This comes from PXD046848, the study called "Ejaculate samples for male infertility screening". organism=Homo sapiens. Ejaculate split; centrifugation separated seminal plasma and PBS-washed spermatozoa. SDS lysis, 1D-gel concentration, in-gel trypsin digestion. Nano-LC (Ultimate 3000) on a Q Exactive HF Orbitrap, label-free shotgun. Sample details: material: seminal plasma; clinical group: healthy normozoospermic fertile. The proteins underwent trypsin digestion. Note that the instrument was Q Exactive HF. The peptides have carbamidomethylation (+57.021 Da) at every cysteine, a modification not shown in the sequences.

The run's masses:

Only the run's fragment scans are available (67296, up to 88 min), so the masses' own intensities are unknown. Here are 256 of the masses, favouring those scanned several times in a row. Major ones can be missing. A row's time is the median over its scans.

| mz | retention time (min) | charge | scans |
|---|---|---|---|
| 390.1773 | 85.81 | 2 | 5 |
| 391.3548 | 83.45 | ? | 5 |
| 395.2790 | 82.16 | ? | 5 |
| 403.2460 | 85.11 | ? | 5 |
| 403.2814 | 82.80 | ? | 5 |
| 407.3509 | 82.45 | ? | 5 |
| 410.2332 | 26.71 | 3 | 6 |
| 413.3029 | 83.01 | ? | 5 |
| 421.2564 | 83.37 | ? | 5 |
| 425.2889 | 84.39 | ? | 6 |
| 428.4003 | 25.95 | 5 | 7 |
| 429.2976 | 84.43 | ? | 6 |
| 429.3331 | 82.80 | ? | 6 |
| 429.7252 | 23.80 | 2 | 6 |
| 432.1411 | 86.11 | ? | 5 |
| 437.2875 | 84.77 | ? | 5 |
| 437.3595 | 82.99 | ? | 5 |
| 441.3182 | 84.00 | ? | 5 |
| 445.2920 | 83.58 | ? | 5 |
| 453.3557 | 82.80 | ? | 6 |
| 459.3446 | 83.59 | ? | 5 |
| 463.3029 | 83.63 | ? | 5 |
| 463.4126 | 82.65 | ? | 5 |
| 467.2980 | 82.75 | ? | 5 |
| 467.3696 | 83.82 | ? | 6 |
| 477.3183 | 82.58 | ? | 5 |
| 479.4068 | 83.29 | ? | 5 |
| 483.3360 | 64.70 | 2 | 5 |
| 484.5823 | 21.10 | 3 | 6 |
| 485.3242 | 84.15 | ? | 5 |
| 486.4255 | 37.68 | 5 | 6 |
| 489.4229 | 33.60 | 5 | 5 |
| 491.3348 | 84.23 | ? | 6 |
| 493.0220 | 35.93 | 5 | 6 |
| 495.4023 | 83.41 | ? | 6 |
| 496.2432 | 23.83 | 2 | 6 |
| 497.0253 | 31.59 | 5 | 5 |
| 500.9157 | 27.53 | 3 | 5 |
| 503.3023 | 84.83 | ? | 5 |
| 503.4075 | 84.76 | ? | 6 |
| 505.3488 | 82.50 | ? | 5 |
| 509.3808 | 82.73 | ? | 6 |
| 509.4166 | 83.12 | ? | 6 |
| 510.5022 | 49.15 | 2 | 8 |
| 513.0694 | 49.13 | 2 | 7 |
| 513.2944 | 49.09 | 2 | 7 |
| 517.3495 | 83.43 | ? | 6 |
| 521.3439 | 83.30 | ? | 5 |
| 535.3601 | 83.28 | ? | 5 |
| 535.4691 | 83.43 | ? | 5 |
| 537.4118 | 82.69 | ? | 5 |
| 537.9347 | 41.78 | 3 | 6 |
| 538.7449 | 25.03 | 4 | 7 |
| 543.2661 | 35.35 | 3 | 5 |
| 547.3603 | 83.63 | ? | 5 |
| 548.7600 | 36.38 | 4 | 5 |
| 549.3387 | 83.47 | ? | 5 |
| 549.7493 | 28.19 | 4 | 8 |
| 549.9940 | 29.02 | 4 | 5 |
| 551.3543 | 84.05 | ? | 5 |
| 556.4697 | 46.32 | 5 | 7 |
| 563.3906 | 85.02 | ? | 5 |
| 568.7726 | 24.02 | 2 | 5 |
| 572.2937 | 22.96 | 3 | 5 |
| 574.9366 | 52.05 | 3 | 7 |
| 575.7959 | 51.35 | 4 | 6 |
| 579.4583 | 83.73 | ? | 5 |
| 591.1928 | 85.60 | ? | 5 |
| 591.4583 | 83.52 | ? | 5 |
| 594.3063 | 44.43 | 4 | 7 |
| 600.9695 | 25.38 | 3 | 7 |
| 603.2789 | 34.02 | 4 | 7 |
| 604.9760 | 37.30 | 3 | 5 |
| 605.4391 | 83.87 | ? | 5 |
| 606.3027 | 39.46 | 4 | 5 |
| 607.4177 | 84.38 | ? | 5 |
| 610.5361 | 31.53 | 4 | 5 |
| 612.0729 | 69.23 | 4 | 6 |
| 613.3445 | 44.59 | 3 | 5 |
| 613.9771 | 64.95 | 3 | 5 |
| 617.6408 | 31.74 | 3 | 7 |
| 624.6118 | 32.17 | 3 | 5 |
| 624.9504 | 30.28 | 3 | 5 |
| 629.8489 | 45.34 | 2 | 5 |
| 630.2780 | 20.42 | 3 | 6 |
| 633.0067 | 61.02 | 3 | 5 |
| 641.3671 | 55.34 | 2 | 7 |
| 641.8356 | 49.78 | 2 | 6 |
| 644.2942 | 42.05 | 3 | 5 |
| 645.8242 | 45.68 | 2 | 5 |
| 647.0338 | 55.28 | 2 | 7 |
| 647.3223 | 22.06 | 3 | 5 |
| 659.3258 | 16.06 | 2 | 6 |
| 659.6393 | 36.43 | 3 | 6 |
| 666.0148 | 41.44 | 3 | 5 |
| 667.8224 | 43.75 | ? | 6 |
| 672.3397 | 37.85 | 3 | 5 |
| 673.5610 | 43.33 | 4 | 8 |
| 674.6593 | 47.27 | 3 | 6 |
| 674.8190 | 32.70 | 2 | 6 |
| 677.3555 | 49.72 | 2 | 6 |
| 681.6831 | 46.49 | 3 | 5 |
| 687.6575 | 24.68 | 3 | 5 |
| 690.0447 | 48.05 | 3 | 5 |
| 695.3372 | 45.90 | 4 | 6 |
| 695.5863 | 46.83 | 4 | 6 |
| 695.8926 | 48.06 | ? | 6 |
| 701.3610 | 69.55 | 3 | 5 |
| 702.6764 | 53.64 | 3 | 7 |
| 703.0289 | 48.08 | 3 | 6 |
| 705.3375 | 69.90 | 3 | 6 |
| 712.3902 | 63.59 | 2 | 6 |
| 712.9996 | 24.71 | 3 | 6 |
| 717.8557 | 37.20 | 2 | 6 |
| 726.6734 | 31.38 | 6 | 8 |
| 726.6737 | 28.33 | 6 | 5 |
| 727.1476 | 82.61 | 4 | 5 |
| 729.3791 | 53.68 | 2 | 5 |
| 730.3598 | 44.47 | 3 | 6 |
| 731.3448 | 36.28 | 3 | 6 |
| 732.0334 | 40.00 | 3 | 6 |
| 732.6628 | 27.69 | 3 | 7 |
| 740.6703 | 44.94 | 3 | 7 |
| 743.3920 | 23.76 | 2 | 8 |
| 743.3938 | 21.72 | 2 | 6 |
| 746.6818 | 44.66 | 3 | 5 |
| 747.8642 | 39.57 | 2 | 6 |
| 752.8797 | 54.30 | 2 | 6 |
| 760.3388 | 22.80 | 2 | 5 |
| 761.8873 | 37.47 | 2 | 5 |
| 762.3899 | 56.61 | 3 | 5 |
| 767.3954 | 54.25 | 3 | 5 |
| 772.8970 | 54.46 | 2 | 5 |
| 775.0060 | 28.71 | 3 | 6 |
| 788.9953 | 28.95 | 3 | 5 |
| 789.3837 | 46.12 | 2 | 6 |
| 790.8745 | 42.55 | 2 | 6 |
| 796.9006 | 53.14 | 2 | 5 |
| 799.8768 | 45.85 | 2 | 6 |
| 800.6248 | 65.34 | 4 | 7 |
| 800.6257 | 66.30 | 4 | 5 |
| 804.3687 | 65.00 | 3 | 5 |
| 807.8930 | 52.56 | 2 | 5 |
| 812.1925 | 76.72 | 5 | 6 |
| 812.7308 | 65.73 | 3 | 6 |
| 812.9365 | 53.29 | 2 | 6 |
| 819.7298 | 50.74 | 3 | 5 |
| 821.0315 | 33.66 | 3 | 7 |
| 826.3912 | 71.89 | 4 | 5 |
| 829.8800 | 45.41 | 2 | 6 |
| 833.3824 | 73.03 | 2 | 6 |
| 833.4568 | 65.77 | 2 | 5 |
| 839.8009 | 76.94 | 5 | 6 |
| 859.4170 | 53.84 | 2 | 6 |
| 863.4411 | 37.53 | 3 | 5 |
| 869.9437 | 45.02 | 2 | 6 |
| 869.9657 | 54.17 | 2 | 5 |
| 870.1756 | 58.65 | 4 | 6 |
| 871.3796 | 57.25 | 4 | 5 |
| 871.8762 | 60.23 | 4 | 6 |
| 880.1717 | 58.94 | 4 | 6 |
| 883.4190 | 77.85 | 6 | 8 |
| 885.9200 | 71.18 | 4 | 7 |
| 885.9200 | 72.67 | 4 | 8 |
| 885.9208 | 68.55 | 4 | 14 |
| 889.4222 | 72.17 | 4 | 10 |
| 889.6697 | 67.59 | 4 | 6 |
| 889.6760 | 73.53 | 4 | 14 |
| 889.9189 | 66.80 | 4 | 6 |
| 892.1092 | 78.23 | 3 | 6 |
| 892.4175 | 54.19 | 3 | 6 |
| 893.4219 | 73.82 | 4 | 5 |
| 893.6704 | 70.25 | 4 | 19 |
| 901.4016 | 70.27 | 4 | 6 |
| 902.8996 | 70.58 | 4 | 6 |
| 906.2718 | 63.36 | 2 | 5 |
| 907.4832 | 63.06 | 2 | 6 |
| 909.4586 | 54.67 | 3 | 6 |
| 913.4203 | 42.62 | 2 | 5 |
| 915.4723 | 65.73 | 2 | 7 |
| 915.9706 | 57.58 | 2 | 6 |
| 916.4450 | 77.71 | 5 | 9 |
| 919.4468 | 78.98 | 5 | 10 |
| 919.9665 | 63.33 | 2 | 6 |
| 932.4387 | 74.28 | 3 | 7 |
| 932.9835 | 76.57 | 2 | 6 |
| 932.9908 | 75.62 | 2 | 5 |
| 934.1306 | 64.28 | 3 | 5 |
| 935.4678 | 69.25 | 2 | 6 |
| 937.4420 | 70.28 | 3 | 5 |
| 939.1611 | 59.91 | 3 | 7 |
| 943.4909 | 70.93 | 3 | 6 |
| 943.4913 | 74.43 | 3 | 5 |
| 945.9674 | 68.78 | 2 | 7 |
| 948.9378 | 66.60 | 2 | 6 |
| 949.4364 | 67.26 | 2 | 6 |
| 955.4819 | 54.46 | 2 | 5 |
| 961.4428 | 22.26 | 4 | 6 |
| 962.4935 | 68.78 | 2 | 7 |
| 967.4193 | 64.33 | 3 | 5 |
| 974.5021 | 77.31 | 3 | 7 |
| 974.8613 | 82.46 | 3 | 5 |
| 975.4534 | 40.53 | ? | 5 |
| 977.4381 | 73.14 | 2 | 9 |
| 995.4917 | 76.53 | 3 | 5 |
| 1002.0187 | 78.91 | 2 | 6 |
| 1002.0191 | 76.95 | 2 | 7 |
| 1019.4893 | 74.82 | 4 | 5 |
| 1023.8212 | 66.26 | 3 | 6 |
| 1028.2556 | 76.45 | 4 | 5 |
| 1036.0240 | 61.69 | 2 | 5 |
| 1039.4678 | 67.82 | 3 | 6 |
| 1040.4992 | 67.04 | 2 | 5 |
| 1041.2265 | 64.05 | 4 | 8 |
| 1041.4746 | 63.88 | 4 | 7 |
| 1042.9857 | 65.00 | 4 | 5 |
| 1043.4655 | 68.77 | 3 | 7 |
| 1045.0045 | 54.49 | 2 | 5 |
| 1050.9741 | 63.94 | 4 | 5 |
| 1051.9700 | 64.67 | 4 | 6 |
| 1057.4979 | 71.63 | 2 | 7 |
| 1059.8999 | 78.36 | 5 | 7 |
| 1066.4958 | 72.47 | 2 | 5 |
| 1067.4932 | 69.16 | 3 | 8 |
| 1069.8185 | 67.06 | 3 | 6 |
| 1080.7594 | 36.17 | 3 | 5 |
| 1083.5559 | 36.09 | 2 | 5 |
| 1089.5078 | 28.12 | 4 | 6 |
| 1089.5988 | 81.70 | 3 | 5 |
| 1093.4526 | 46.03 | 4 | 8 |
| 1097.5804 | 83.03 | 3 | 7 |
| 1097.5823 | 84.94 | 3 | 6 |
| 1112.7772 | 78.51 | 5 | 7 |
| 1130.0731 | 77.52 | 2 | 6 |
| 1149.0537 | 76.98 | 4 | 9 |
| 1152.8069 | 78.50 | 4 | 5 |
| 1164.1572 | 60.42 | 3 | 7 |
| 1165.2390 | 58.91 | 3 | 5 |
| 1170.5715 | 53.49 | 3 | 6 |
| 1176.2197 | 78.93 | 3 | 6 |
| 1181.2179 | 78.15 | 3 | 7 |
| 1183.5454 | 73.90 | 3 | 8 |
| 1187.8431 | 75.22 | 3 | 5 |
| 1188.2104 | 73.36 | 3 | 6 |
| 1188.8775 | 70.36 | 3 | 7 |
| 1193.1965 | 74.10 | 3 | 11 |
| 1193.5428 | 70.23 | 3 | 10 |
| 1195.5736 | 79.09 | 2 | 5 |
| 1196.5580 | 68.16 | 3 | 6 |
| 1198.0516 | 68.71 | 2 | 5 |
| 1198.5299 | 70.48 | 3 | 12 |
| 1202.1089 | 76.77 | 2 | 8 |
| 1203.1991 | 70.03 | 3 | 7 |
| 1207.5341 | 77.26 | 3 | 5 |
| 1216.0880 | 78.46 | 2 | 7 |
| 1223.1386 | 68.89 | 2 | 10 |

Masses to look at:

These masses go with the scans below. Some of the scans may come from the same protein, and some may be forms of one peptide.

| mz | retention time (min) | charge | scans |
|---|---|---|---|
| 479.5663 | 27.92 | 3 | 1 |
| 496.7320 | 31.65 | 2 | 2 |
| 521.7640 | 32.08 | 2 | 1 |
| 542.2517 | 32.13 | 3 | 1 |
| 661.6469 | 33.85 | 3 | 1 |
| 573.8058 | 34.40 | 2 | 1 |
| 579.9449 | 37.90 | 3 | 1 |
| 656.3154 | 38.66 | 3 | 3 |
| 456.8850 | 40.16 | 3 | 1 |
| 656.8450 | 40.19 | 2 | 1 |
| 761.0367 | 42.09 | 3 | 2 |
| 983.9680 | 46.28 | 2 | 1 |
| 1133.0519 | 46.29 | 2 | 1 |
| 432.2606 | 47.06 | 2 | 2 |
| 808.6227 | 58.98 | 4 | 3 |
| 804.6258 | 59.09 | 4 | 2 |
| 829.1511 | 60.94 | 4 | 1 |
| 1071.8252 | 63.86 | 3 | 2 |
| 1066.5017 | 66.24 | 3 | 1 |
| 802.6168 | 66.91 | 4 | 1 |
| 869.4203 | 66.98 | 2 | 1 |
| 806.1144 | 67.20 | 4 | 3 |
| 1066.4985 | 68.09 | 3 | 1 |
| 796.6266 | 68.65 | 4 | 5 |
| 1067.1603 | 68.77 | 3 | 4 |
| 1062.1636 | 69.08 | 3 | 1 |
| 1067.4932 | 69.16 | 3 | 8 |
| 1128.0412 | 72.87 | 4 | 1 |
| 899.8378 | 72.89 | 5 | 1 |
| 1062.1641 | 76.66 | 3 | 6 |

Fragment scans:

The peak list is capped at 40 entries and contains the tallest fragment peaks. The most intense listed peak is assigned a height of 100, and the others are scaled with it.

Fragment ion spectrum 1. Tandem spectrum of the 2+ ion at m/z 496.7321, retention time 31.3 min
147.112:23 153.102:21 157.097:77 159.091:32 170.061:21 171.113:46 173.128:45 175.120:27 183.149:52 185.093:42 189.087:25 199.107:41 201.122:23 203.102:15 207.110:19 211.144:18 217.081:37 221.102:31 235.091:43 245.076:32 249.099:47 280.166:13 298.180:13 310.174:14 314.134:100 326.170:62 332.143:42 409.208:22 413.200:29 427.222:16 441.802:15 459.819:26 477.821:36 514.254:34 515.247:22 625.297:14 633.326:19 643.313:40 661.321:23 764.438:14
Proposed sequence: SPIDTFPTD (confident, 99%)
Fragment assignments: {"y(3)-H2O": 314.134, "a(2)": 157.097, "internal PID": 326.170, "y(2)": 235.091, "b(2)": 185.093, "y(3)": 332.143, "b(6)-H2O": 643.313, "y(2)-H2O": 217.081, "b(5)": 514.254, "b(4)": 413.200, "b(6)": 661.321, "a(6)": 633.326, "internal PIDT": 427.222, "b(3)": 298.180, "b(3)-H2O": 280.166}

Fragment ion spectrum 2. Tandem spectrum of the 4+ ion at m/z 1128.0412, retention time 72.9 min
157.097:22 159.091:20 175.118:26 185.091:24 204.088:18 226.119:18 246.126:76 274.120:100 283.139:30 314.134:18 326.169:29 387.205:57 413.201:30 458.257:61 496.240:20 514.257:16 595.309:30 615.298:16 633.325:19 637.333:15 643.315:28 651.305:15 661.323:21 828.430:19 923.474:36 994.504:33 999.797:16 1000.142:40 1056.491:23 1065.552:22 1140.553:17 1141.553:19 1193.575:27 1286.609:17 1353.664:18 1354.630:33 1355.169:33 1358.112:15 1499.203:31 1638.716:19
Proposed sequence: SPIDTFPTDPIKESSWPQGFGQLTQLGMEQHYE[Methyl]LGEYIR (doubtful, 20%); SPIDTFPTDPIKESSWPQGFGQLTQLGME[Methyl]QHYELGEYIR (doubtful, 5%); SPIDTFPTDPIKE[Methyl]SSWPQGFGQLTQLGMEQHYELGEYIR (doubtful, 5%); SPIDTFPTD[Methyl]PIKESSWPQGFGQLTQLGMEQHYELGEYIR (doubtful, 5%)
These differ only in where the modification sits.
Fragment assignments under the best match: {"b(4)": 413.201, "internal PQG": 283.139, "internal PID": 326.169, "b(6)-H2O": 643.315, "y(9)": 1193.575, "y(1)": 175.118, "b(2)": 185.091, "a(2)": 157.097, "b(6)": 661.323, "Imm-W": 159.091, "b(5)-H2O": 496.240, "a(6)": 633.325, "b(36)+++": 1353.664, "internal PTD": 314.134, "b(5)": 514.257, "y(5)": 637.333}

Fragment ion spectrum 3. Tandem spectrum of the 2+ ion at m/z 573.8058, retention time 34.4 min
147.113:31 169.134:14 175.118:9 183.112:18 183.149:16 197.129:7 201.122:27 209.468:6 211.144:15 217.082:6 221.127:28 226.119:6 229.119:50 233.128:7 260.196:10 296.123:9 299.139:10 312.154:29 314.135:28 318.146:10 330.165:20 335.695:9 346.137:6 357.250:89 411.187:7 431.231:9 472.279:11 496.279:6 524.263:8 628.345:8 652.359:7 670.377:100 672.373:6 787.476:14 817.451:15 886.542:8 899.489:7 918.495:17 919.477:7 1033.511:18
Proposed sequence: IDTFPTDPIK (confident, 99%)
Fragment assignments: {"y(6)": 670.377, "y(3)": 357.250, "b(2)": 229.119, "y(1)": 147.113, "b(3)-H2O": 312.154, "internal PTD": 314.135, "a(2)": 201.122, "b(3)": 330.165, "y(9)": 1033.511, "y(8)": 918.495, "internal PI-CO": 183.149, "internal PI": 211.144, "y(7)": 817.451, "y(4)": 472.279, "y(2)": 260.196, "internal PTD-H2O": 296.123, "y(6)++": 335.695, "internal PTDP": 411.187, "y(6)-H2O": 652.359, "internal DT": 217.082}

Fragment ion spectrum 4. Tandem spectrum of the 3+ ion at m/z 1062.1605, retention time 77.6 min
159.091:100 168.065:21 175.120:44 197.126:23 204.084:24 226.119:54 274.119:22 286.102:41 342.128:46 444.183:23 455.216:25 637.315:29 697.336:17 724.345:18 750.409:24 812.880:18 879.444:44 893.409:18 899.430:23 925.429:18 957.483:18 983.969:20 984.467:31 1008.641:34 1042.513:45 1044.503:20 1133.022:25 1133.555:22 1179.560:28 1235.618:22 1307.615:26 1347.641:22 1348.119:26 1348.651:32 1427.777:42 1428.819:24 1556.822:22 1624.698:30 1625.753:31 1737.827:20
Proposed sequence: ESSWPQGFGQ[Deamidated]LTQLGMEQHYELGEYIR (doubtful, 30%); ESSWPQGFGQLTQLGMEQHYELGEYIR via the M+1 peak (doubtful, 25%); ESSWPQGFGQLTQ[Deamidated]LGMEQHYELGEYIR (doubtful, 20%); ESSWPQ[Deamidated]GFGQLTQLGMEQHYELGEYIR (doubtful, 5%)
Fragment assignments under the best match: {"Imm-W": 159.091, "y(8)": 1042.513, "y(1)": 175.120, "y(7)": 879.444, "b(3)-H2O": 286.102, "y(16)++ isotope": 984.467, "y(5)": 637.315, "y(9)": 1179.560, "y(10)": 1307.615, "y(23)++": 1348.119, "y(6)": 750.409, "y(19)++": 1133.555, "y(16)++": 983.969, "y(14)": 1737.827, "y(13)++": 812.880}

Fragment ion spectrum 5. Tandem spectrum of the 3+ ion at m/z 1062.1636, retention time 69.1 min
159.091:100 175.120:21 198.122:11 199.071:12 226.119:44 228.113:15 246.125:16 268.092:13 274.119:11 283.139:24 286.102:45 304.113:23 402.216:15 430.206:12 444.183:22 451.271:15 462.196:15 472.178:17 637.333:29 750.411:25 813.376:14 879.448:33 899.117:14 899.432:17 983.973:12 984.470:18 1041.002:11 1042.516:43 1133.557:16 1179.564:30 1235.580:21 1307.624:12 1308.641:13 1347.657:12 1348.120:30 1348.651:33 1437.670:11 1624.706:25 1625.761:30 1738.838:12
Proposed sequence: ESSWPQGFGQLTQLGMEQ[Deamidated]HYELGEYIR (fairly confident, 95%)
Fragment assignments: {"Imm-W": 159.091, "b(3)-H2O": 286.102, "internal PQ": 226.119, "y(8)": 1042.516, "y(7)": 879.448, "y(9)": 1179.564, "y(23)++": 1348.120, "y(5)": 637.333, "y(6)": 750.411, "internal PQG": 283.139, "b(3)": 304.113, "y(21)++": 1235.580, "y(1)": 175.120, "y(16)++": 984.470, "b(4)-H2O": 472.178, "internal SW-CO": 246.125, "y(19)++": 1133.557, "y(3)": 451.271, "y(13)++": 813.376, "y(10)": 1308.641, "internal PQGF": 430.206, "y(14)": 1738.838, "b(2)-H2O": 199.071, "y(11)": 1437.670, "internal SW": 274.119, "y(17)++": 1041.002}

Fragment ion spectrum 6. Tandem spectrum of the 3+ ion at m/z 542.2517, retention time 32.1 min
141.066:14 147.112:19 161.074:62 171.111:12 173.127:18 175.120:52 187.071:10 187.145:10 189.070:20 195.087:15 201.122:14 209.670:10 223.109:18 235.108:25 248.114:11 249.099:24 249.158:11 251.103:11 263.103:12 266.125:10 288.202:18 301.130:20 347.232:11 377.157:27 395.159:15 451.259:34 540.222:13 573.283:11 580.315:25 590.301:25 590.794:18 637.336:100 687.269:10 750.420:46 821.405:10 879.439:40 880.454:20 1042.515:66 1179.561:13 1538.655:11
Against scan 5, this peptide measures about 1559.74 Da lighter. Recurring here: that scan's y(1), y(3), y(5), y(6), y(8) and y(9).
Proposed sequence: GMEQHYELGEYIR (confident, 99%)
Fragment assignments: {"y(5)": 637.336, "y(8)": 1042.515, "a(2)": 161.074, "y(1)": 175.120, "y(6)": 750.420, "y(3)": 451.259, "y(9)++": 590.301, "y(4)": 580.315, "b(2)": 189.070, "internal HY": 301.130, "y(2)": 288.202, "y(9)": 1179.561, "internal QH": 266.125, "internal GE": 187.071}

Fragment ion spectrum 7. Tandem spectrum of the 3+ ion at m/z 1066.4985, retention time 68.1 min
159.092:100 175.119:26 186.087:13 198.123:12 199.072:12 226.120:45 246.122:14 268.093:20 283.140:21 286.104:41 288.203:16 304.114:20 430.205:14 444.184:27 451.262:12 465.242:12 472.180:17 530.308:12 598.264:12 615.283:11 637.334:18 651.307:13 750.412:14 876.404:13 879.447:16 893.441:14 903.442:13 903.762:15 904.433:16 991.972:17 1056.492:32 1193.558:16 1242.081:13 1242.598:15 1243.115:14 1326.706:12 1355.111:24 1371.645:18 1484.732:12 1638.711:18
Proposed sequence: ESSWPQGFGQLTQLGME[Methyl]QHYELGEYIR (doubtful, 30%)
Fragment assignments: {"Imm-W": 159.092, "b(3)-H2O": 286.104, "y(1)": 175.119, "internal PQG": 283.140, "b(3)": 304.114, "y(5)": 637.334, "b(4)-H2O": 472.180, "y(2)": 288.203, "y(7)": 879.447, "internal PQGF": 430.205, "y(6)": 750.412, "y(21)++": 1242.081, "y(3)": 451.262, "b(2)-H2O": 199.072, "internal PQGFGQ": 615.283}

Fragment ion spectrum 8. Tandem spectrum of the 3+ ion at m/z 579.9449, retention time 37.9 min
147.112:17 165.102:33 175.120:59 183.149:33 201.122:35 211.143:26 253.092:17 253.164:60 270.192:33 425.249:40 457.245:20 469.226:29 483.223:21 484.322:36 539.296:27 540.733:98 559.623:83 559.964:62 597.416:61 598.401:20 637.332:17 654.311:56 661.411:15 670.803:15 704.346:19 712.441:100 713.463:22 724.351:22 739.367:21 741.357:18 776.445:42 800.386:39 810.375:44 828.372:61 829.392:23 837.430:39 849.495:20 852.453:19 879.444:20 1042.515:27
Against scan 6, this peptide measures about 113.08 Da heavier. Recurring here: scan 6's y(1), y(5) and y(8).
Proposed sequence: LGMEQHYELGEYIR (leaning, 75%)
Fragment assignments: {"y(1)": 175.120, "y(10)++": 654.311, "y(2)-H2O": 270.192, "y(8)": 1042.515, "y(7)": 879.444, "y(5)": 637.332}

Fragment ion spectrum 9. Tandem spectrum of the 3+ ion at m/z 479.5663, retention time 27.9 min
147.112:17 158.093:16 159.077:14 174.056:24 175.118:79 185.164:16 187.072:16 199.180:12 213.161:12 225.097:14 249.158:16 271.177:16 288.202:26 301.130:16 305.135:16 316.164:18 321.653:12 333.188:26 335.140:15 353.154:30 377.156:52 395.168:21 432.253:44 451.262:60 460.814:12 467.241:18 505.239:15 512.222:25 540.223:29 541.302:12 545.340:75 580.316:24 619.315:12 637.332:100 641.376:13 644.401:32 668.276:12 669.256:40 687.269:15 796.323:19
Compared with scan 6, this peptide measures about 188.06 Da lighter. Recurring here: that scan's y(1), y(2), y(3), y(4) and y(5).
Proposed sequence: EQHYELGEYIR (confident, 99%)
Fragment assignments: {"y(5)": 637.332, "y(1)": 175.118, "y(3)": 451.262, "b(3)-H2O": 377.156, "b(5)-H2O": 669.256, "b(4)-H2O": 540.223, "y(2)": 288.202, "y(4)": 580.316, "b(3)": 395.168, "y(1)-NH3": 158.093, "internal HY": 301.130, "internal GE": 187.072, "y(2)-NH3": 271.177, "b(5)-H2O++": 335.140, "b(5)": 687.269, "internal GE-CO": 159.077, "y(5)-H2O": 619.315}

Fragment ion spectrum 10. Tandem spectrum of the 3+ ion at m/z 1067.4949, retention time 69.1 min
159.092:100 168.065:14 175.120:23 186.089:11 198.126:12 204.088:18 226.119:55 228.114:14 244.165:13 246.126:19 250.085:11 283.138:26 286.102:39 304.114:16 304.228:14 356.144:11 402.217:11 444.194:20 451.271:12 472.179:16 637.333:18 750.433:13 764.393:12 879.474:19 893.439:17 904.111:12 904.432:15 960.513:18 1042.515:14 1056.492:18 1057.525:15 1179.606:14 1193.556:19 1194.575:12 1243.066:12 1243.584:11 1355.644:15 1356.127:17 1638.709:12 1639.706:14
Proposed sequence: ESSWPQGFGQLTQLGM[Oxidation]EQ[Deamidated]HYELGEYIR (doubtful, 25%); ESSWPQGFGQ[Deamidated]LTQLGM[Oxidation]EQHYELGEYIR (doubtful, 25%); ESSWPQGFGQLTQ[Deamidated]LGM[Oxidation]EQHYELGEYIR (doubtful, 20%); ESSWPQGFGQLTQLGM[Oxidation]EQHYELGEYIR via the M+1 peak (doubtful, 15%)
Fragment assignments under the best match: {"Imm-W": 159.092, "b(3)-H2O": 286.102, "internal PQG": 283.138, "y(1)": 175.120, "y(7)": 879.474, "y(5)": 637.333, "y(23)++": 1356.127, "b(3)": 304.114, "b(4)-H2O": 472.179, "y(8)": 1042.515, "y(3)": 451.271, "y(21)++": 1243.584}

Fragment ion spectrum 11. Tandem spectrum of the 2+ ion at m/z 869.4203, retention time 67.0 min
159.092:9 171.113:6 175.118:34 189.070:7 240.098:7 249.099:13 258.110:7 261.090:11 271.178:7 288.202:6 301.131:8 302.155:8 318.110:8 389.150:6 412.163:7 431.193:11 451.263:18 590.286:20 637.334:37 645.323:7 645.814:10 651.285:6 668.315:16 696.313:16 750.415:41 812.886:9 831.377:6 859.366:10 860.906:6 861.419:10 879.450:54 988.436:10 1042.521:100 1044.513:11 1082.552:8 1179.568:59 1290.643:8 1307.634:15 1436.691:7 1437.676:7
Compared with scan 6, the neutral mass is about 113.09 Da heavier. The peaks in common include scan 6's y(1), y(2), y(3), y(5), y(6), y(8), y(9) and y(9)++. Shifted by that mass: that scan's b(2) to 302.155 (b(3) here).
Proposed sequence: LGMEQHYELGEYIR (confident, 99%)
Fragment assignments: {"y(8)": 1042.521, "y(9)": 1179.568, "y(7)": 879.450, "y(6)": 750.415, "y(5)": 637.334, "y(1)": 175.118, "y(9)++": 590.286, "y(3)": 451.263, "a(6)": 668.315, "b(6)": 696.313, "y(10)": 1307.634, "internal ME": 261.090, "b(4)": 431.193, "y(10)-NH3++": 645.814, "b(8)": 988.436, "b(7)": 859.366, "y(13)++": 812.886, "internal HY": 301.131, "b(3)": 302.155, "internal GME": 318.110, "internal EQ": 258.110, "internal GM": 189.070, "y(11)": 1436.691, "internal EQ-H2O": 240.098, "y(10)-H2O++": 645.323, "y(2)-NH3": 271.178, "prec-NH3++": 860.906, "a(7)": 831.377, "b(2)": 171.113, "internal MEQ": 389.150, "y(2)": 288.202}

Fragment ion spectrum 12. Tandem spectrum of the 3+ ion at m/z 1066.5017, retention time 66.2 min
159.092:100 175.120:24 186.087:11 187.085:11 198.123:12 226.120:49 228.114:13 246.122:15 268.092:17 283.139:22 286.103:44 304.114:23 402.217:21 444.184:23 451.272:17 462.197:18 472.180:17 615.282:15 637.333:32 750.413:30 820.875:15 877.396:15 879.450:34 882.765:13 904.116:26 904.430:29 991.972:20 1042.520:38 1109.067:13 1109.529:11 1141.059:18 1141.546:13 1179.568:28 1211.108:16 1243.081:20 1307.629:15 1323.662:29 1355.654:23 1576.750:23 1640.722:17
Proposed sequence: ESSWPQGFGQLTQLGME[Methyl]QHYELGEYIR (doubtful, 30%)
Fragment assignments: {"Imm-W": 159.092, "internal PQ": 226.120, "b(3)-H2O": 286.103, "y(8)": 1042.520, "y(7)": 879.450, "y(5)": 637.333, "y(6)": 750.413, "y(9)": 1179.568, "y(1)": 175.120, "b(3)": 304.114, "internal PQG": 283.139, "y(3)": 451.272, "b(4)-H2O": 472.180, "y(10)": 1307.629, "internal PQ-CO": 198.123, "internal QG": 186.087}

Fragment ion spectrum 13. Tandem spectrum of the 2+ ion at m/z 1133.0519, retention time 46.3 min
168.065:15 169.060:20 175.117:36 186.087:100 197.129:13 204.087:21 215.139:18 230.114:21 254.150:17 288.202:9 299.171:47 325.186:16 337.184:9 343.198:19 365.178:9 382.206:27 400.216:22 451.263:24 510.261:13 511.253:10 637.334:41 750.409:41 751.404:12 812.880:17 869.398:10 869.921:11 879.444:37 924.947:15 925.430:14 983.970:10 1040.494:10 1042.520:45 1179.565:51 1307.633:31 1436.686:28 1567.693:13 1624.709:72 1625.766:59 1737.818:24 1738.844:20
Compared with scan 11, the neutral mass is about 527.26 Da heavier. Recurring here: that scan's y(5), y(6), y(7), y(8), y(9), y(10), y(11) and y(13)++.
Proposed sequence: GQLTQLGMEQHYELGEYIR (confident, 99%)
Fragment assignments: {"b(2)": 186.087, "y(9)": 1179.565, "b(3)": 299.171, "y(8)": 1042.520, "y(6)": 750.409, "y(5)": 637.334, "y(7)": 879.444, "y(1)": 175.117, "y(10)": 1307.633, "y(11)": 1436.686, "b(4)-H2O": 382.206, "y(3)": 451.263, "y(14)": 1737.818, "b(4)": 400.216, "internal TQ": 230.114, "b(2)-NH3": 169.060, "internal QLT": 343.198, "internal LT": 215.139, "y(13)++": 812.880, "internal QLT-H2O": 325.186, "y(15)-NH3++": 924.947, "internal LT-H2O": 197.129, "y(12)": 1567.693, "b(5)-H2O": 510.261, "y(16)++": 983.970, "y(17)++": 1040.494, "b(5)-NH3": 511.253, "y(2)": 288.202}

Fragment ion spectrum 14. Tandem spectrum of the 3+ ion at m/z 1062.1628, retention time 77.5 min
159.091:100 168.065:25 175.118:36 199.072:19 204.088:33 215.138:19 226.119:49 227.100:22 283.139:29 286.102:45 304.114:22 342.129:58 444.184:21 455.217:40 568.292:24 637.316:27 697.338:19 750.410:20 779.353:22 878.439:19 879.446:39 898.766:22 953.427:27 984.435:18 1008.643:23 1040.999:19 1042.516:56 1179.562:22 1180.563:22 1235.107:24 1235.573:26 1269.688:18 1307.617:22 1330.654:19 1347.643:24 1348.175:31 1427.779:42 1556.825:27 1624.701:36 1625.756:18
Proposed sequence: ESSWPQGFGQLTQLGMEQHYELGEYIR via the M+1 peak (tentative, 55%); ESSWPQGFGQLTQ[Deamidated]LGMEQHYELGEYIR (doubtful, 25%)
The 1 Da shift has two readings: isotope or deamidation.
Fragment assignments under the best match: {"Imm-W": 159.091, "y(8)": 1042.516, "b(3)-H2O": 286.102, "y(7)": 879.446, "y(13)": 1624.701, "y(1)": 175.118, "internal PQG": 283.139, "y(5)": 637.316, "y(23)++": 1347.643, "y(21)++": 1235.107, "y(9)": 1179.562, "y(9) isotope": 1180.563, "b(3)": 304.114, "y(10)": 1307.617, "y(6)": 750.410, "b(2)-H2O": 199.072}

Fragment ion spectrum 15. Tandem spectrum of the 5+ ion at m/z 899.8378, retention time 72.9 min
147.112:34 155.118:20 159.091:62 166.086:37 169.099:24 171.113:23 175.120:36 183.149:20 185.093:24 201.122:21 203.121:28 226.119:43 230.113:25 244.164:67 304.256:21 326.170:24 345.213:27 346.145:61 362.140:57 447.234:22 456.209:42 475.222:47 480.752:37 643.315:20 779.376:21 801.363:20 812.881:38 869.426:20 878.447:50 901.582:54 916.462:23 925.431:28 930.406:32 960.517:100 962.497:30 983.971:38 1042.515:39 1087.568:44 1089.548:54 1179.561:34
Relative to scan 13, this peptide measures about 2230.06 Da heavier. Recurring here: scan 13's y(1), y(8), y(9), y(13)++ and y(16)++.
Proposed sequence: SPIDTFPTDPIKESSWPQGFGQLTQLGMEQHYELGEYIR (tentative, 60%)
Fragment assignments: {"Imm-W": 159.091, "y(8)": 1042.515, "y(13)++": 812.881, "y(16)++": 983.971, "y(1)": 175.120, "y(9)": 1179.561, "b(2)": 185.093, "internal PID": 326.170, "b(6)-H2O": 643.315, "y(14)++": 869.426}

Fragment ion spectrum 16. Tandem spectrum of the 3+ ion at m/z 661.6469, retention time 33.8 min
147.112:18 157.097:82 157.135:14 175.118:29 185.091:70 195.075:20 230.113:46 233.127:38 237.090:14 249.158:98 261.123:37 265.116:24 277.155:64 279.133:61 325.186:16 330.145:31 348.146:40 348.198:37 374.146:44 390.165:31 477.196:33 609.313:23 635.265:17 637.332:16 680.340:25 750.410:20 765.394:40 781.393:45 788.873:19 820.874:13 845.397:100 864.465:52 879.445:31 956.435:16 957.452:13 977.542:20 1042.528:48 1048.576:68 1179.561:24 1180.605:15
Compared with scan 11, this peptide measures about 245.09 Da heavier. Shared peaks include scan 11's y(1), y(5), y(6), y(7), y(8) and y(9).
Proposed sequence: TQLGM[Oxidation]EQHYELGEYIR (confident, 98%)
Fragment assignments: {"y(8)": 1042.528, "b(2)": 230.113, "y(7)": 879.445, "y(1)": 175.118, "y(9)": 1179.561, "y(6)": 750.410, "y(13)-CH4SO++": 788.873, "b(3)-H2O": 325.186, "y(5)": 637.332, "y(13)++": 820.874}

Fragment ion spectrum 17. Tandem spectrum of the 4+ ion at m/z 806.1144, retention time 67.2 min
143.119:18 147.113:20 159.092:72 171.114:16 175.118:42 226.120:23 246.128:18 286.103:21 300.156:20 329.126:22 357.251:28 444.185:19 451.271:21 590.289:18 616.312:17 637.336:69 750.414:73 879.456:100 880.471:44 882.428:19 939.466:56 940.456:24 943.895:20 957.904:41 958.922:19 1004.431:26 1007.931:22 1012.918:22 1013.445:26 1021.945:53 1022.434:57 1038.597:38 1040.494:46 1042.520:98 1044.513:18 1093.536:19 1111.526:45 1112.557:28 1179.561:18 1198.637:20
Proposed sequence: ESSWPQGFGQLTQLGM[Oxidation]EQHYELGEYIR plus a sodium ion in place of a proton (+21.982 Da), site not determined (doubtful, 30%); ESSW[Oxidation]PQGFGQLTQLGMEQHYELGEYIR plus a sodium ion in place of a proton (+21.982 Da), site not determined (doubtful, 10%)
These differ only in where the modification sits.
Fragment assignments under the best match: {"y(7)": 879.456, "y(8)": 1042.520, "y(6)": 750.414, "Imm-W": 159.092, "y(5)": 637.336, "y(1)": 175.118, "b(3)-H2O": 286.103, "y(3)": 451.271, "internal ELG": 300.156, "y(9)": 1179.561, "y(9)++": 590.289}

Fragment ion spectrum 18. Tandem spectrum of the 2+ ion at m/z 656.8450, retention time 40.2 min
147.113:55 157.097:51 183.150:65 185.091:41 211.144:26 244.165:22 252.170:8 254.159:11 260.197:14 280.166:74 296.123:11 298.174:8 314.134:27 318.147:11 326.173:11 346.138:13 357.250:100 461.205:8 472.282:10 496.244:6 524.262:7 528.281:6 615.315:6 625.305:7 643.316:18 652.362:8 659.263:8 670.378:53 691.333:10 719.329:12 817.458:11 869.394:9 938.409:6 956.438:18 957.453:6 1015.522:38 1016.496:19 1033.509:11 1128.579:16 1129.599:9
Proposed sequence: SPIDT[Dehydrated]FPTDPIK (tentative, 50%); SPID[Dehydrated]TFPTDPIK (tentative, 40%)
These differ only in where the modification sits.
Fragment assignments under the best match: {"y(3)": 357.250, "b(3)-H2O": 280.166, "internal PI-CO": 183.150, "y(1)": 147.113, "y(6)": 670.378, "a(2)": 157.097, "b(2)": 185.091, "y(9)": 1015.522, "internal PTD": 314.134, "internal PI": 211.144, "b(6)": 643.316, "b(9)": 956.438, "y(10)": 1128.579, "y(2)": 260.197, "internal DT[Dehydrated]F": 346.138, "internal PTD-H2O": 296.123, "y(7)": 817.458, "internal PID": 326.173, "y(4)": 472.282, "y(6)-H2O": 652.362, "b(3)": 298.174, "internal FPTD": 461.205, "b(6)-H2O": 625.305, "a(6)": 615.315, "b(5)": 496.244, "b(9)-H2O": 938.409}

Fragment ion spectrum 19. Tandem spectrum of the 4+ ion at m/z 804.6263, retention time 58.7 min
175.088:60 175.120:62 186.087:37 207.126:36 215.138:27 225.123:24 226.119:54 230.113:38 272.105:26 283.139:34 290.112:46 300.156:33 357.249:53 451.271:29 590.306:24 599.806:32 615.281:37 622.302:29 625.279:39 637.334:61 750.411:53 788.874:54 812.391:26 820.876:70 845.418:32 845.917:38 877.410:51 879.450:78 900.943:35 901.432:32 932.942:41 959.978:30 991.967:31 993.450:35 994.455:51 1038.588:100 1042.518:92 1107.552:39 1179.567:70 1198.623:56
Proposed sequence: ESSW[Oxidation]PQGFGQLTQLGM[Oxidation]EQHYELGEYIR (doubtful, 30%)
Fragment assignments: {"y(8)": 1042.518, "y(7)": 879.450, "y(13)++": 820.876, "y(9)": 1179.567, "y(1)": 175.120, "y(5)": 637.334, "y(13)-CH4SO++": 788.874, "y(6)": 750.411, "y(14)++": 877.410, "y(15)-NH3++": 932.942, "y(14)-CH4SO++ isotope": 845.917, "internal PQG": 283.139, "internal ELG": 300.156, "y(14)-CH4SO++": 845.418, "y(16)++": 991.967, "y(3)": 451.271}

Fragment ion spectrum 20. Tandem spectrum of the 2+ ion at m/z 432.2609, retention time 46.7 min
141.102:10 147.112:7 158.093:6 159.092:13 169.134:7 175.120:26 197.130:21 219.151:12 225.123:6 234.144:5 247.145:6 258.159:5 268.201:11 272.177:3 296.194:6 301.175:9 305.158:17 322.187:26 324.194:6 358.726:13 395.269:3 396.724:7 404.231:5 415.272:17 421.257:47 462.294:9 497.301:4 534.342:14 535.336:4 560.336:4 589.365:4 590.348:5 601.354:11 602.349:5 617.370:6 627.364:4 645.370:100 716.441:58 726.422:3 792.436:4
Proposed sequence: FVT[Dehydrated]LVFR (fairly confident, 90%)
Fragment assignments: {"y(6)": 716.441, "y(3)": 421.257, "y(1)": 175.120, "y(2)": 322.187, "internal T[Dehydrated]L": 197.130, "y(2)-NH3": 305.158, "y(4)": 534.342, "y(6)++": 358.726, "a(2)": 219.151, "internal T[Dehydrated]L-CO": 169.134, "b(2)": 247.145, "y(1)-NH3": 158.093, "y(5)": 617.370, "y(3)-NH3": 404.231}

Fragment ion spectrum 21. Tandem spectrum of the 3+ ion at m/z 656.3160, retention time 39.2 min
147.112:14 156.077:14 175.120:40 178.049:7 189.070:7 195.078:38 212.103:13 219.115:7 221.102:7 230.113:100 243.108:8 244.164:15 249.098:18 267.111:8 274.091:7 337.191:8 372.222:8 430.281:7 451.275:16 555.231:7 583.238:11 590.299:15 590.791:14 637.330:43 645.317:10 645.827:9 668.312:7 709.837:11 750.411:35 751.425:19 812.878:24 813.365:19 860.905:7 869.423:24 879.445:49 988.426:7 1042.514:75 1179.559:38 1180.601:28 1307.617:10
Against scan 16, the neutral mass is about 15.99 Da lighter. The peaks in common include scan 16's b(2), y(1), y(5), y(6), y(7), y(8) and y(9). Shifted by that mass, divided by the ion's charge: that scan's y(13)++ to 812.878.
Proposed sequence: TQLGMEQHYELGEYIR (confident, 99%)
Fragment assignments: {"b(2)": 230.113, "y(8)": 1042.514, "y(7)": 879.445, "y(5)": 637.330, "y(1)": 175.120, "y(9)": 1179.559, "y(6)": 750.411, "y(14)++": 869.423, "y(13)++": 812.878, "y(3)": 451.275, "y(9)++": 590.299, "b(2)-H2O": 212.103, "y(11)-H2O++": 709.837, "y(10)-H2O++": 645.317, "y(10)": 1307.617, "internal GM": 189.070, "y(14)-NH3++": 860.905}

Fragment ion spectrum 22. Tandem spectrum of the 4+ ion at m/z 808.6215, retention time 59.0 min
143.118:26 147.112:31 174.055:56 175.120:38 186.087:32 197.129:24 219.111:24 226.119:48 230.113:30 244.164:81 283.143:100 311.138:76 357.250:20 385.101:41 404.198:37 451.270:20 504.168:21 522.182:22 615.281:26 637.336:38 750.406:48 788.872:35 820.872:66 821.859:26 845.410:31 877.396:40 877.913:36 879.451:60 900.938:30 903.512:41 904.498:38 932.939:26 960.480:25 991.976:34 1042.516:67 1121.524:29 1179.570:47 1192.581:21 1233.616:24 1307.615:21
Proposed sequence: ESSW[Dioxidation]PQGFGQLTQLGM[Oxidation]EQHYELGEYIR (doubtful, 35%)
Fragment assignments: {"y(8)": 1042.516, "y(13)++": 820.872, "y(7)": 879.451, "y(6)": 750.406, "y(9)": 1179.570, "y(5)": 637.336, "y(1)": 175.120, "y(13)-CH4SO++": 788.872, "y(16)++": 991.976, "y(15)-NH3++": 932.939, "b(4)": 522.182, "y(10)": 1307.615, "b(4)-H2O": 504.168, "y(3)": 451.270}

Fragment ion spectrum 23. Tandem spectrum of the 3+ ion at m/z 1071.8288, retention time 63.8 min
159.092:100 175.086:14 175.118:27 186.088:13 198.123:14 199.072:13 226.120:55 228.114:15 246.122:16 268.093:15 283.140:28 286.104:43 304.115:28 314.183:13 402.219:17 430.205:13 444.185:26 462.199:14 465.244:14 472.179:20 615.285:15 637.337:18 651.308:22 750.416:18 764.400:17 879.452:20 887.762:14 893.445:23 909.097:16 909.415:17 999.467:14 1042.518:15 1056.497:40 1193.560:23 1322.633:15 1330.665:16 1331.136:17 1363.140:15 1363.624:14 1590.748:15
Proposed sequence: ESSWPQGFGQLTQLGM[Oxidation]E[Methyl]QHYELGEYIR (doubtful, 30%)
Fragment assignments: {"Imm-W": 159.092, "b(3)-H2O": 286.104, "internal PQG": 283.140, "b(3)": 304.115, "y(1)": 175.118, "y(7)": 879.452, "b(4)-H2O": 472.179, "y(5)": 637.337, "y(6)": 750.416, "internal PQGFGQ": 615.285, "y(8)": 1042.518, "y(13)-CH4SO": 1590.748, "internal PQGF": 430.205, "b(2)-H2O": 199.072}

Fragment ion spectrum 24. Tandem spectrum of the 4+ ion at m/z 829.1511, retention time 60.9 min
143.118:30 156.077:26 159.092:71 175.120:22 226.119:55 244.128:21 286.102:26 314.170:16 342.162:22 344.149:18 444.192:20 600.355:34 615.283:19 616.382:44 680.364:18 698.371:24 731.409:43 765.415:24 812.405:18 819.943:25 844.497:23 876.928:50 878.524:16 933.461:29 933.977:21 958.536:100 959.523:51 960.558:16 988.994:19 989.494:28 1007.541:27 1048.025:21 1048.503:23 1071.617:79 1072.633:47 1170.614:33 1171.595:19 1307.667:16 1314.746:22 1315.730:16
Proposed sequence: ESSWPQGFGQLTQLGMEQHYELGEYIRK via the M+2 peak (leaning, 80%)
Fragment assignments: {"Imm-W": 159.092, "y(14)++": 876.928, "y(9)": 1170.614, "y(15)++": 933.461, "y(16)-NH3++ isotope": 989.494, "y(8)": 1007.541, "b(3)-H2O": 286.102, "y(6)": 765.415, "y(17)++": 1048.025, "y(16)-NH3++": 988.994, "internal PQGFGQ": 615.283, "y(7)": 878.524, "y(10)": 1307.667}

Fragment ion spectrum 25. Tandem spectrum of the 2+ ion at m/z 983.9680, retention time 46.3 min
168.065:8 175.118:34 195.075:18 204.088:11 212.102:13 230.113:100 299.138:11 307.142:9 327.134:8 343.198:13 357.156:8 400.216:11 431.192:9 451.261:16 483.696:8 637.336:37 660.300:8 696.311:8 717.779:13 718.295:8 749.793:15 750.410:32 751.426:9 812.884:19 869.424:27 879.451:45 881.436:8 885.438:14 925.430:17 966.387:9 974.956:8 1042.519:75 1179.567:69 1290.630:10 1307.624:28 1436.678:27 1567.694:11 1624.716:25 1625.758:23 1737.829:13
Same neutral mass as scan 21, at another charge, but 7 min later. Shared peaks include scan 21's y(5), y(6), y(7), y(8), y(9), y(10), y(13)++ and y(14)++.
Proposed sequence: TQLGMEQHYELGEYIR (confident, 99%)
Fragment assignments: {"b(2)": 230.113, "y(8)": 1042.519, "y(9)": 1179.567, "y(7)": 879.451, "y(5)": 637.336, "y(1)": 175.118, "y(6)": 750.410, "y(10)": 1307.624, "y(14)++": 869.424, "y(11)": 1436.678, "y(13)": 1624.716, "y(13)++": 812.884, "b(8)": 925.430, "y(3)": 451.261, "b(2)-H2O": 212.102, "y(14)": 1737.829, "b(3)": 343.198, "b(4)": 400.216, "y(12)": 1567.694, "y(10)-NH3": 1290.630, "internal LGME": 431.192, "b(6)": 660.300, "prec-H2O++": 974.956}

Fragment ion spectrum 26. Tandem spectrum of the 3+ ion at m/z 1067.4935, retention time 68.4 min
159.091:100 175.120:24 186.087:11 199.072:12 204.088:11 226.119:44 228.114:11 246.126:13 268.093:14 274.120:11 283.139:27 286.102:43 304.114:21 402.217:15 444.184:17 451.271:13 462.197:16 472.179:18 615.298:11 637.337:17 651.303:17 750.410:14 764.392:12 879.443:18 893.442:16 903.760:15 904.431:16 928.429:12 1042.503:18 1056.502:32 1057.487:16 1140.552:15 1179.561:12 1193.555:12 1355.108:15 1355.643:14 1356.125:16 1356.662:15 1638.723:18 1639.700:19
Proposed sequence: ESSWPQGFGQLTQLGM[Oxidation]EQHYELGEYIR via the M+1 peak (tentative, 45%); ESSWPQ[Deamidated]GFGQLTQLGM[Oxidation]EQHYELGEYIR (doubtful, 10%); ESSWPQGFGQ[Deamidated]LTQLGM[Oxidation]EQHYELGEYIR (doubtful, 10%); ESSWPQGFGQLTQ[Deamidated]LGM[Oxidation]EQHYELGEYIR (doubtful, 10%)
Fragment assignments under the best match: {"Imm-W": 159.091, "internal PQ": 226.119, "b(3)-H2O": 286.102, "internal PQG": 283.139, "y(1)": 175.120, "b(3)": 304.114, "y(8)": 1042.503, "y(7)": 879.443, "b(4)-H2O": 472.179, "y(5)": 637.337, "y(6)": 750.410, "y(23)++": 1355.643, "y(3)": 451.271, "y(9)": 1179.561, "b(2)-H2O": 199.072, "internal QG": 186.087, "internal SW": 274.120}

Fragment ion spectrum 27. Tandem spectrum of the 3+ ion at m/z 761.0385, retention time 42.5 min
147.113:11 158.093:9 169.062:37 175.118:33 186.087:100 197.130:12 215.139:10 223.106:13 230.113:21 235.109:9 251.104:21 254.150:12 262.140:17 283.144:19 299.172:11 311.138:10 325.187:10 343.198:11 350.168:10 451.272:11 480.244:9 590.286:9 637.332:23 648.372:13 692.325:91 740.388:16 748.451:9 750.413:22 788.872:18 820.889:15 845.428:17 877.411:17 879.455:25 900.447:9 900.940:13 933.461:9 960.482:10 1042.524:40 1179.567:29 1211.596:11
Against scan 13, this peptide measures about 16.00 Da heavier. Recurring here: scan 13's b(3), y(1), y(3), y(5), y(6), y(7), y(8) and y(9).
Proposed sequence: GQLTQLGM[Oxidation]EQHYELGEYIR (confident, 99%)
Fragment assignments: {"b(2)": 186.087, "y(8)": 1042.524, "b(2)-NH3": 169.062, "y(1)": 175.118, "y(9)": 1179.567, "y(7)": 879.455, "y(5)": 637.332, "y(6)": 750.413, "internal TQ": 230.113, "b(8)": 845.428, "y(14)++": 877.411, "internal LT-H2O": 197.130, "b(3)": 299.172, "internal QLT": 343.198, "y(3)": 451.272, "internal LT": 215.139, "internal QLT-H2O": 325.187, "y(9)++": 590.286, "a(2)": 158.093}

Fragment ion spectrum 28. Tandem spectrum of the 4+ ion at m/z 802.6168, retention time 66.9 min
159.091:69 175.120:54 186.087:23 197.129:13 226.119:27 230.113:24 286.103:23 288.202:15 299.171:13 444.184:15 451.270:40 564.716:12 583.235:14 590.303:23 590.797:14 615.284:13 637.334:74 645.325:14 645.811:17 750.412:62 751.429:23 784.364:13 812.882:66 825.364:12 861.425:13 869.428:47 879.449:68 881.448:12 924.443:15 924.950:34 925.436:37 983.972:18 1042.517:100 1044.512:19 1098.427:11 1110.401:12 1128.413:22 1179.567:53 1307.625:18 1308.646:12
Compared with scan 5, this peptide measures about 22.97 Da heavier. The peaks in common include that scan's y(1), y(3), y(5), y(6), y(7), y(8) and y(9).
Proposed sequence: ESSWPQGFGQLTQLGMEQHYELGEYIR and an aluminium ion in place of three protons (+23.958 Da), position not fixed by the fragments (fairly confident, 90%)
Fragment assignments: {"y(8)": 1042.517, "y(5)": 637.334, "Imm-W": 159.091, "y(7)": 879.449, "y(13)++": 812.882, "y(6)": 750.412, "y(1)": 175.120, "y(9)": 1179.567, "y(14)++": 869.428, "y(3)": 451.270, "y(15)-NH3++": 924.950, "internal PQ": 226.119, "internal TQ": 230.113, "internal QG": 186.087, "y(9)++": 590.303, "b(10)": 1128.413, "y(16)++": 983.972, "y(10)": 1307.625, "y(10)-NH3++": 645.811, "y(15)-H2O++": 924.443, "y(2)": 288.202, "y(10)-H2O++": 645.325, "internal PQGFGQ": 615.284, "internal GQL": 299.171, "y(12)++": 784.364, "b(10)-H2O": 1110.401}

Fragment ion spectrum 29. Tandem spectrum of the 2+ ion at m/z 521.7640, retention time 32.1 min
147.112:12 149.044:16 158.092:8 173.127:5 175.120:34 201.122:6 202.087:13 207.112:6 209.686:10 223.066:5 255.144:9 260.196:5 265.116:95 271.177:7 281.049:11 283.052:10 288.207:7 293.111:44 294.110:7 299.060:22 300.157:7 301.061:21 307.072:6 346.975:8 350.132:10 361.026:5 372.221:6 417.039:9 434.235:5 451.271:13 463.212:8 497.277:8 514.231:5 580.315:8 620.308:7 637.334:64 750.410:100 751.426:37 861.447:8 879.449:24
Against scan 9, the neutral mass is about 394.16 Da lighter. Shared peaks include that scan's y(1), y(2), y(3), y(4) and y(5). Moved by the same mass: that scan's b(5) to 293.111 (b(2) here).
Proposed sequence: YELGEYIR (confident, 99%)
Fragment assignments: {"y(6)": 750.410, "a(2)": 265.116, "y(5)": 637.334, "b(2)": 293.111, "y(1)": 175.120, "y(7)": 879.449, "y(3)": 451.271, "y(1)-NH3": 158.092, "b(4)": 463.212, "y(7)-H2O": 861.447, "y(4)": 580.315, "internal ELG": 300.157, "y(5)-NH3": 620.308, "y(2)": 288.207, "y(2)-NH3": 271.177, "y(3)-NH3": 434.235}

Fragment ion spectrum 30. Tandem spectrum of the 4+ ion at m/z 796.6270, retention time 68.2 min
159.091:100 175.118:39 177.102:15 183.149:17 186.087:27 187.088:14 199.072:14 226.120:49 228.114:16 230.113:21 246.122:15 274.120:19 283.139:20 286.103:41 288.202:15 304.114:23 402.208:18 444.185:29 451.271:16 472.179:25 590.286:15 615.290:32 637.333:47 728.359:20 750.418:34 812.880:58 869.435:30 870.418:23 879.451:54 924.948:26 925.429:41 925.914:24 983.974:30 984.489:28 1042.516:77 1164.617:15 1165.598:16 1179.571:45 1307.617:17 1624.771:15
Compared with scan 5, this peptide measures about 0.99 Da lighter. Shared peaks include that scan's b(3), y(1), y(3), y(5), y(6), y(7), y(8) and y(9). Moved by the same mass, divided by the ion's charge: that scan's y(13)++ to 812.880, y(16)++ to 983.974.
Proposed sequence: ESSWPQGFGQLTQLGMEQHYELGEYIR (fairly confident, 90%)
Fragment assignments: {"Imm-W": 159.091, "y(8)": 1042.516, "y(13)++": 812.880, "y(7)": 879.451, "internal PQ": 226.120, "y(5)": 637.333, "y(9)": 1179.571, "b(3)-H2O": 286.103, "y(1)": 175.118, "y(6)": 750.418, "internal PQGFGQ": 615.290, "y(16)++": 983.974, "internal QG": 186.087, "y(15)-NH3++": 924.948, "b(4)-H2O": 472.179, "b(3)": 304.114, "internal TQ": 230.113, "internal PQG": 283.139, "internal SW": 274.120, "y(10)": 1307.617, "y(3)": 451.271, "internal SW-CO": 246.122, "y(2)": 288.202, "y(9)++": 590.286, "y(13)": 1624.771, "b(2)-H2O": 199.072}

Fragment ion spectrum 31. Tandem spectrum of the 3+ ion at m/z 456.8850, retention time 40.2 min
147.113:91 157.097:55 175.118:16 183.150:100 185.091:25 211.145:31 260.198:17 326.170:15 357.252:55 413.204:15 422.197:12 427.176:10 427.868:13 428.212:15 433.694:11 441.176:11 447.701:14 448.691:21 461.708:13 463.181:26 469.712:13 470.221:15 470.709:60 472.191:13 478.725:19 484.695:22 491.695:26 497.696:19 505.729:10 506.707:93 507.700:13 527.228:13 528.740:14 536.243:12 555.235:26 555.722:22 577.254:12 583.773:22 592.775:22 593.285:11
Compared with scan 3, this peptide measures about 222.04 Da heavier. Recurring here: that scan's y(1), y(2) and y(3).
Proposed sequence: SPIDTFPTDPIK with a potassium ion in place of a proton (+37.956 Da) (unlocalised) (fairly confident, 90%)
Fragment assignments: {"y(1)": 147.113, "y(3)": 357.252, "a(2)": 157.097, "b(2)": 185.091, "y(10)-H2O++": 583.773, "y(10)++": 592.775, "y(8)++": 478.725, "y(2)": 260.198, "internal PID": 326.170, "b(4)": 413.204, "y(8)-NH3++": 470.221, "y(7)++": 428.212, "y(9)-H2O++": 527.228, "y(9)++": 536.243}

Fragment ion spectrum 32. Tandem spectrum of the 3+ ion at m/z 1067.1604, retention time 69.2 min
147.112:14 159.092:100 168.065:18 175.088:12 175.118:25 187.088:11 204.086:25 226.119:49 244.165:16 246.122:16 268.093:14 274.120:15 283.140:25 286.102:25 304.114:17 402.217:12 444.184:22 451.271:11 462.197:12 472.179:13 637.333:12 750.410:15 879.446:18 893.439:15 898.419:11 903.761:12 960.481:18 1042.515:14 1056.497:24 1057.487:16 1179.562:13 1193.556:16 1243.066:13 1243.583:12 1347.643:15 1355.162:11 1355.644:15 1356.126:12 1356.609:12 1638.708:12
Against scan 30, this peptide measures about 15.98 Da heavier. The peaks in common include that scan's b(3), y(1), y(3), y(5), y(6), y(7), y(8) and y(9).
Proposed sequence: ESSWPQGFGQLTQLGM[Oxidation]EQHYELGEYIR (fairly confident, 90%)
Fragment assignments: {"Imm-W": 159.092, "y(1)": 175.118, "internal PQG": 283.140, "b(3)-H2O": 286.102, "y(7)": 879.446, "b(3)": 304.114, "y(6)": 750.410, "y(23)++": 1355.644, "y(8)": 1042.515, "y(9)": 1179.562, "b(4)-H2O": 472.179, "y(5)": 637.333, "y(3)": 451.271}

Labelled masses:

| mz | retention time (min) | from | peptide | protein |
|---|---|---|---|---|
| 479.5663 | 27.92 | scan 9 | EQHYELGEYIR | ACP3 |
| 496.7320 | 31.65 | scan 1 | SPIDTFPTD | ACP3 |
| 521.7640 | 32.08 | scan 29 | YELGEYIR | ACP3 |
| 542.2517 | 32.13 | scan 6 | GMEQHYELGEYIR | ACP3 |
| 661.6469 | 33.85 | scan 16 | TQLGM[Oxidation]EQHYELGEYIR | ACP3 |
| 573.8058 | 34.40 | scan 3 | IDTFPTDPIK | ACP3 |
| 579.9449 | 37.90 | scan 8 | LGMEQHYELGEYIR (uncertain) | ACP3, if the peptide is right |
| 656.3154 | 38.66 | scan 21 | TQLGMEQHYELGEYIR | ACP3 |
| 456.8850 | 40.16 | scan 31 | SPIDTFPTDPIK and a potassium ion in place of a proton (+37.956 Da), position not fixed by the fragments | ACP3 |
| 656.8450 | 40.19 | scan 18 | SPIDT[Dehydrated]FPTDPIK (site uncertain) | ACP3 |
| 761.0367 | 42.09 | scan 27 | GQLTQLGM[Oxidation]EQHYELGEYIR | ACP3 |
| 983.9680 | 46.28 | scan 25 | TQLGMEQHYELGEYIR | ACP3 |
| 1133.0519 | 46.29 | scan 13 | GQLTQLGMEQHYELGEYIR | ACP3 |
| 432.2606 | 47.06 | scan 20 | FVT[Dehydrated]LVFR | ACP3 |
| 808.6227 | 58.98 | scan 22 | ESSW[Dioxidation]PQGFGQLTQLGM[Oxidation]EQHYELGEYIR (only a guess) | ACP3, if the peptide is right |
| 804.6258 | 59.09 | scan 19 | ESSW[Oxidation]PQGFGQLTQLGM[Oxidation]EQHYELGEYIR (only a guess) | ACP3, if the peptide is right |
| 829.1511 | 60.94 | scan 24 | ESSWPQGFGQLTQLGMEQHYELGEYIRK via the M+2 peak (uncertain) | ACP3, if the peptide is right |
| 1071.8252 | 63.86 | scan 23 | ESSWPQGFGQLTQLGM[Oxidation]E[Methyl]QHYELGEYIR (only a guess) | ACP3, if the peptide is right |
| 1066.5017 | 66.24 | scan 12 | ESSWPQGFGQLTQLGME[Methyl]QHYELGEYIR (only a guess) | ACP3, if the peptide is right |
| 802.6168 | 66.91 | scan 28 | ESSWPQGFGQLTQLGMEQHYELGEYIR + an aluminium ion in place of three protons (+23.958 Da) (site open) | ACP3 |
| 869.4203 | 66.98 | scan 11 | LGMEQHYELGEYIR | ACP3 |
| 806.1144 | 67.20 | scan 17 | ESSWPQGFGQLTQLGM[Oxidation]EQHYELGEYIR + a sodium ion in place of a proton (+21.982 Da) (site open) (only a guess) | ACP3, if the peptide is right |
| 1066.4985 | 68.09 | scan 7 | ESSWPQGFGQLTQLGME[Methyl]QHYELGEYIR (only a guess) | ACP3, if the peptide is right |
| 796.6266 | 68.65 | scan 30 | ESSWPQGFGQLTQLGMEQHYELGEYIR | ACP3 |
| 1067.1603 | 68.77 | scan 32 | ESSWPQGFGQLTQLGM[Oxidation]EQHYELGEYIR | ACP3 |
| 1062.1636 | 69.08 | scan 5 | ESSWPQGFGQLTQLGMEQ[Deamidated]HYELGEYIR | ACP3 |
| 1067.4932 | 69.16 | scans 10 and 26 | ESSWPQGFGQLTQLGM[Oxidation]EQHYELGEYIR via the M+1 peak (only a guess) | ACP3, if the peptide is right |
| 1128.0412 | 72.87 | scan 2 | SPIDTFPTDPIKESSWPQGFGQLTQLGMEQHYE[Methyl]LGEYIR (only a guess) | ACP3, if the peptide is right |
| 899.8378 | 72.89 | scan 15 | SPIDTFPTDPIKESSWPQGFGQLTQLGMEQHYELGEYIR (uncertain) | ACP3, if the peptide is right |
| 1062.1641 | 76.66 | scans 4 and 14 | ESSWPQGFGQLTQLGMEQHYELGEYIR via the M+1 peak (uncertain) | ACP3, if the peptide is right |

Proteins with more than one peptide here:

- Scans 1, 3, 4, 5, 6, 9, 10, 11, 13, 16, 18, 20, 21, 25, 27, 28, 29, 30, 31 and 32: 11 peptides of Prostatic acid phosphatase (ACP3, P15309). These scans cover residues 37-43 and 48-86 of its 386 residues. Scans 2, 7, 8, 12, 14, 15, 17, 19, 22, 23, 24 and 26 may belong here too.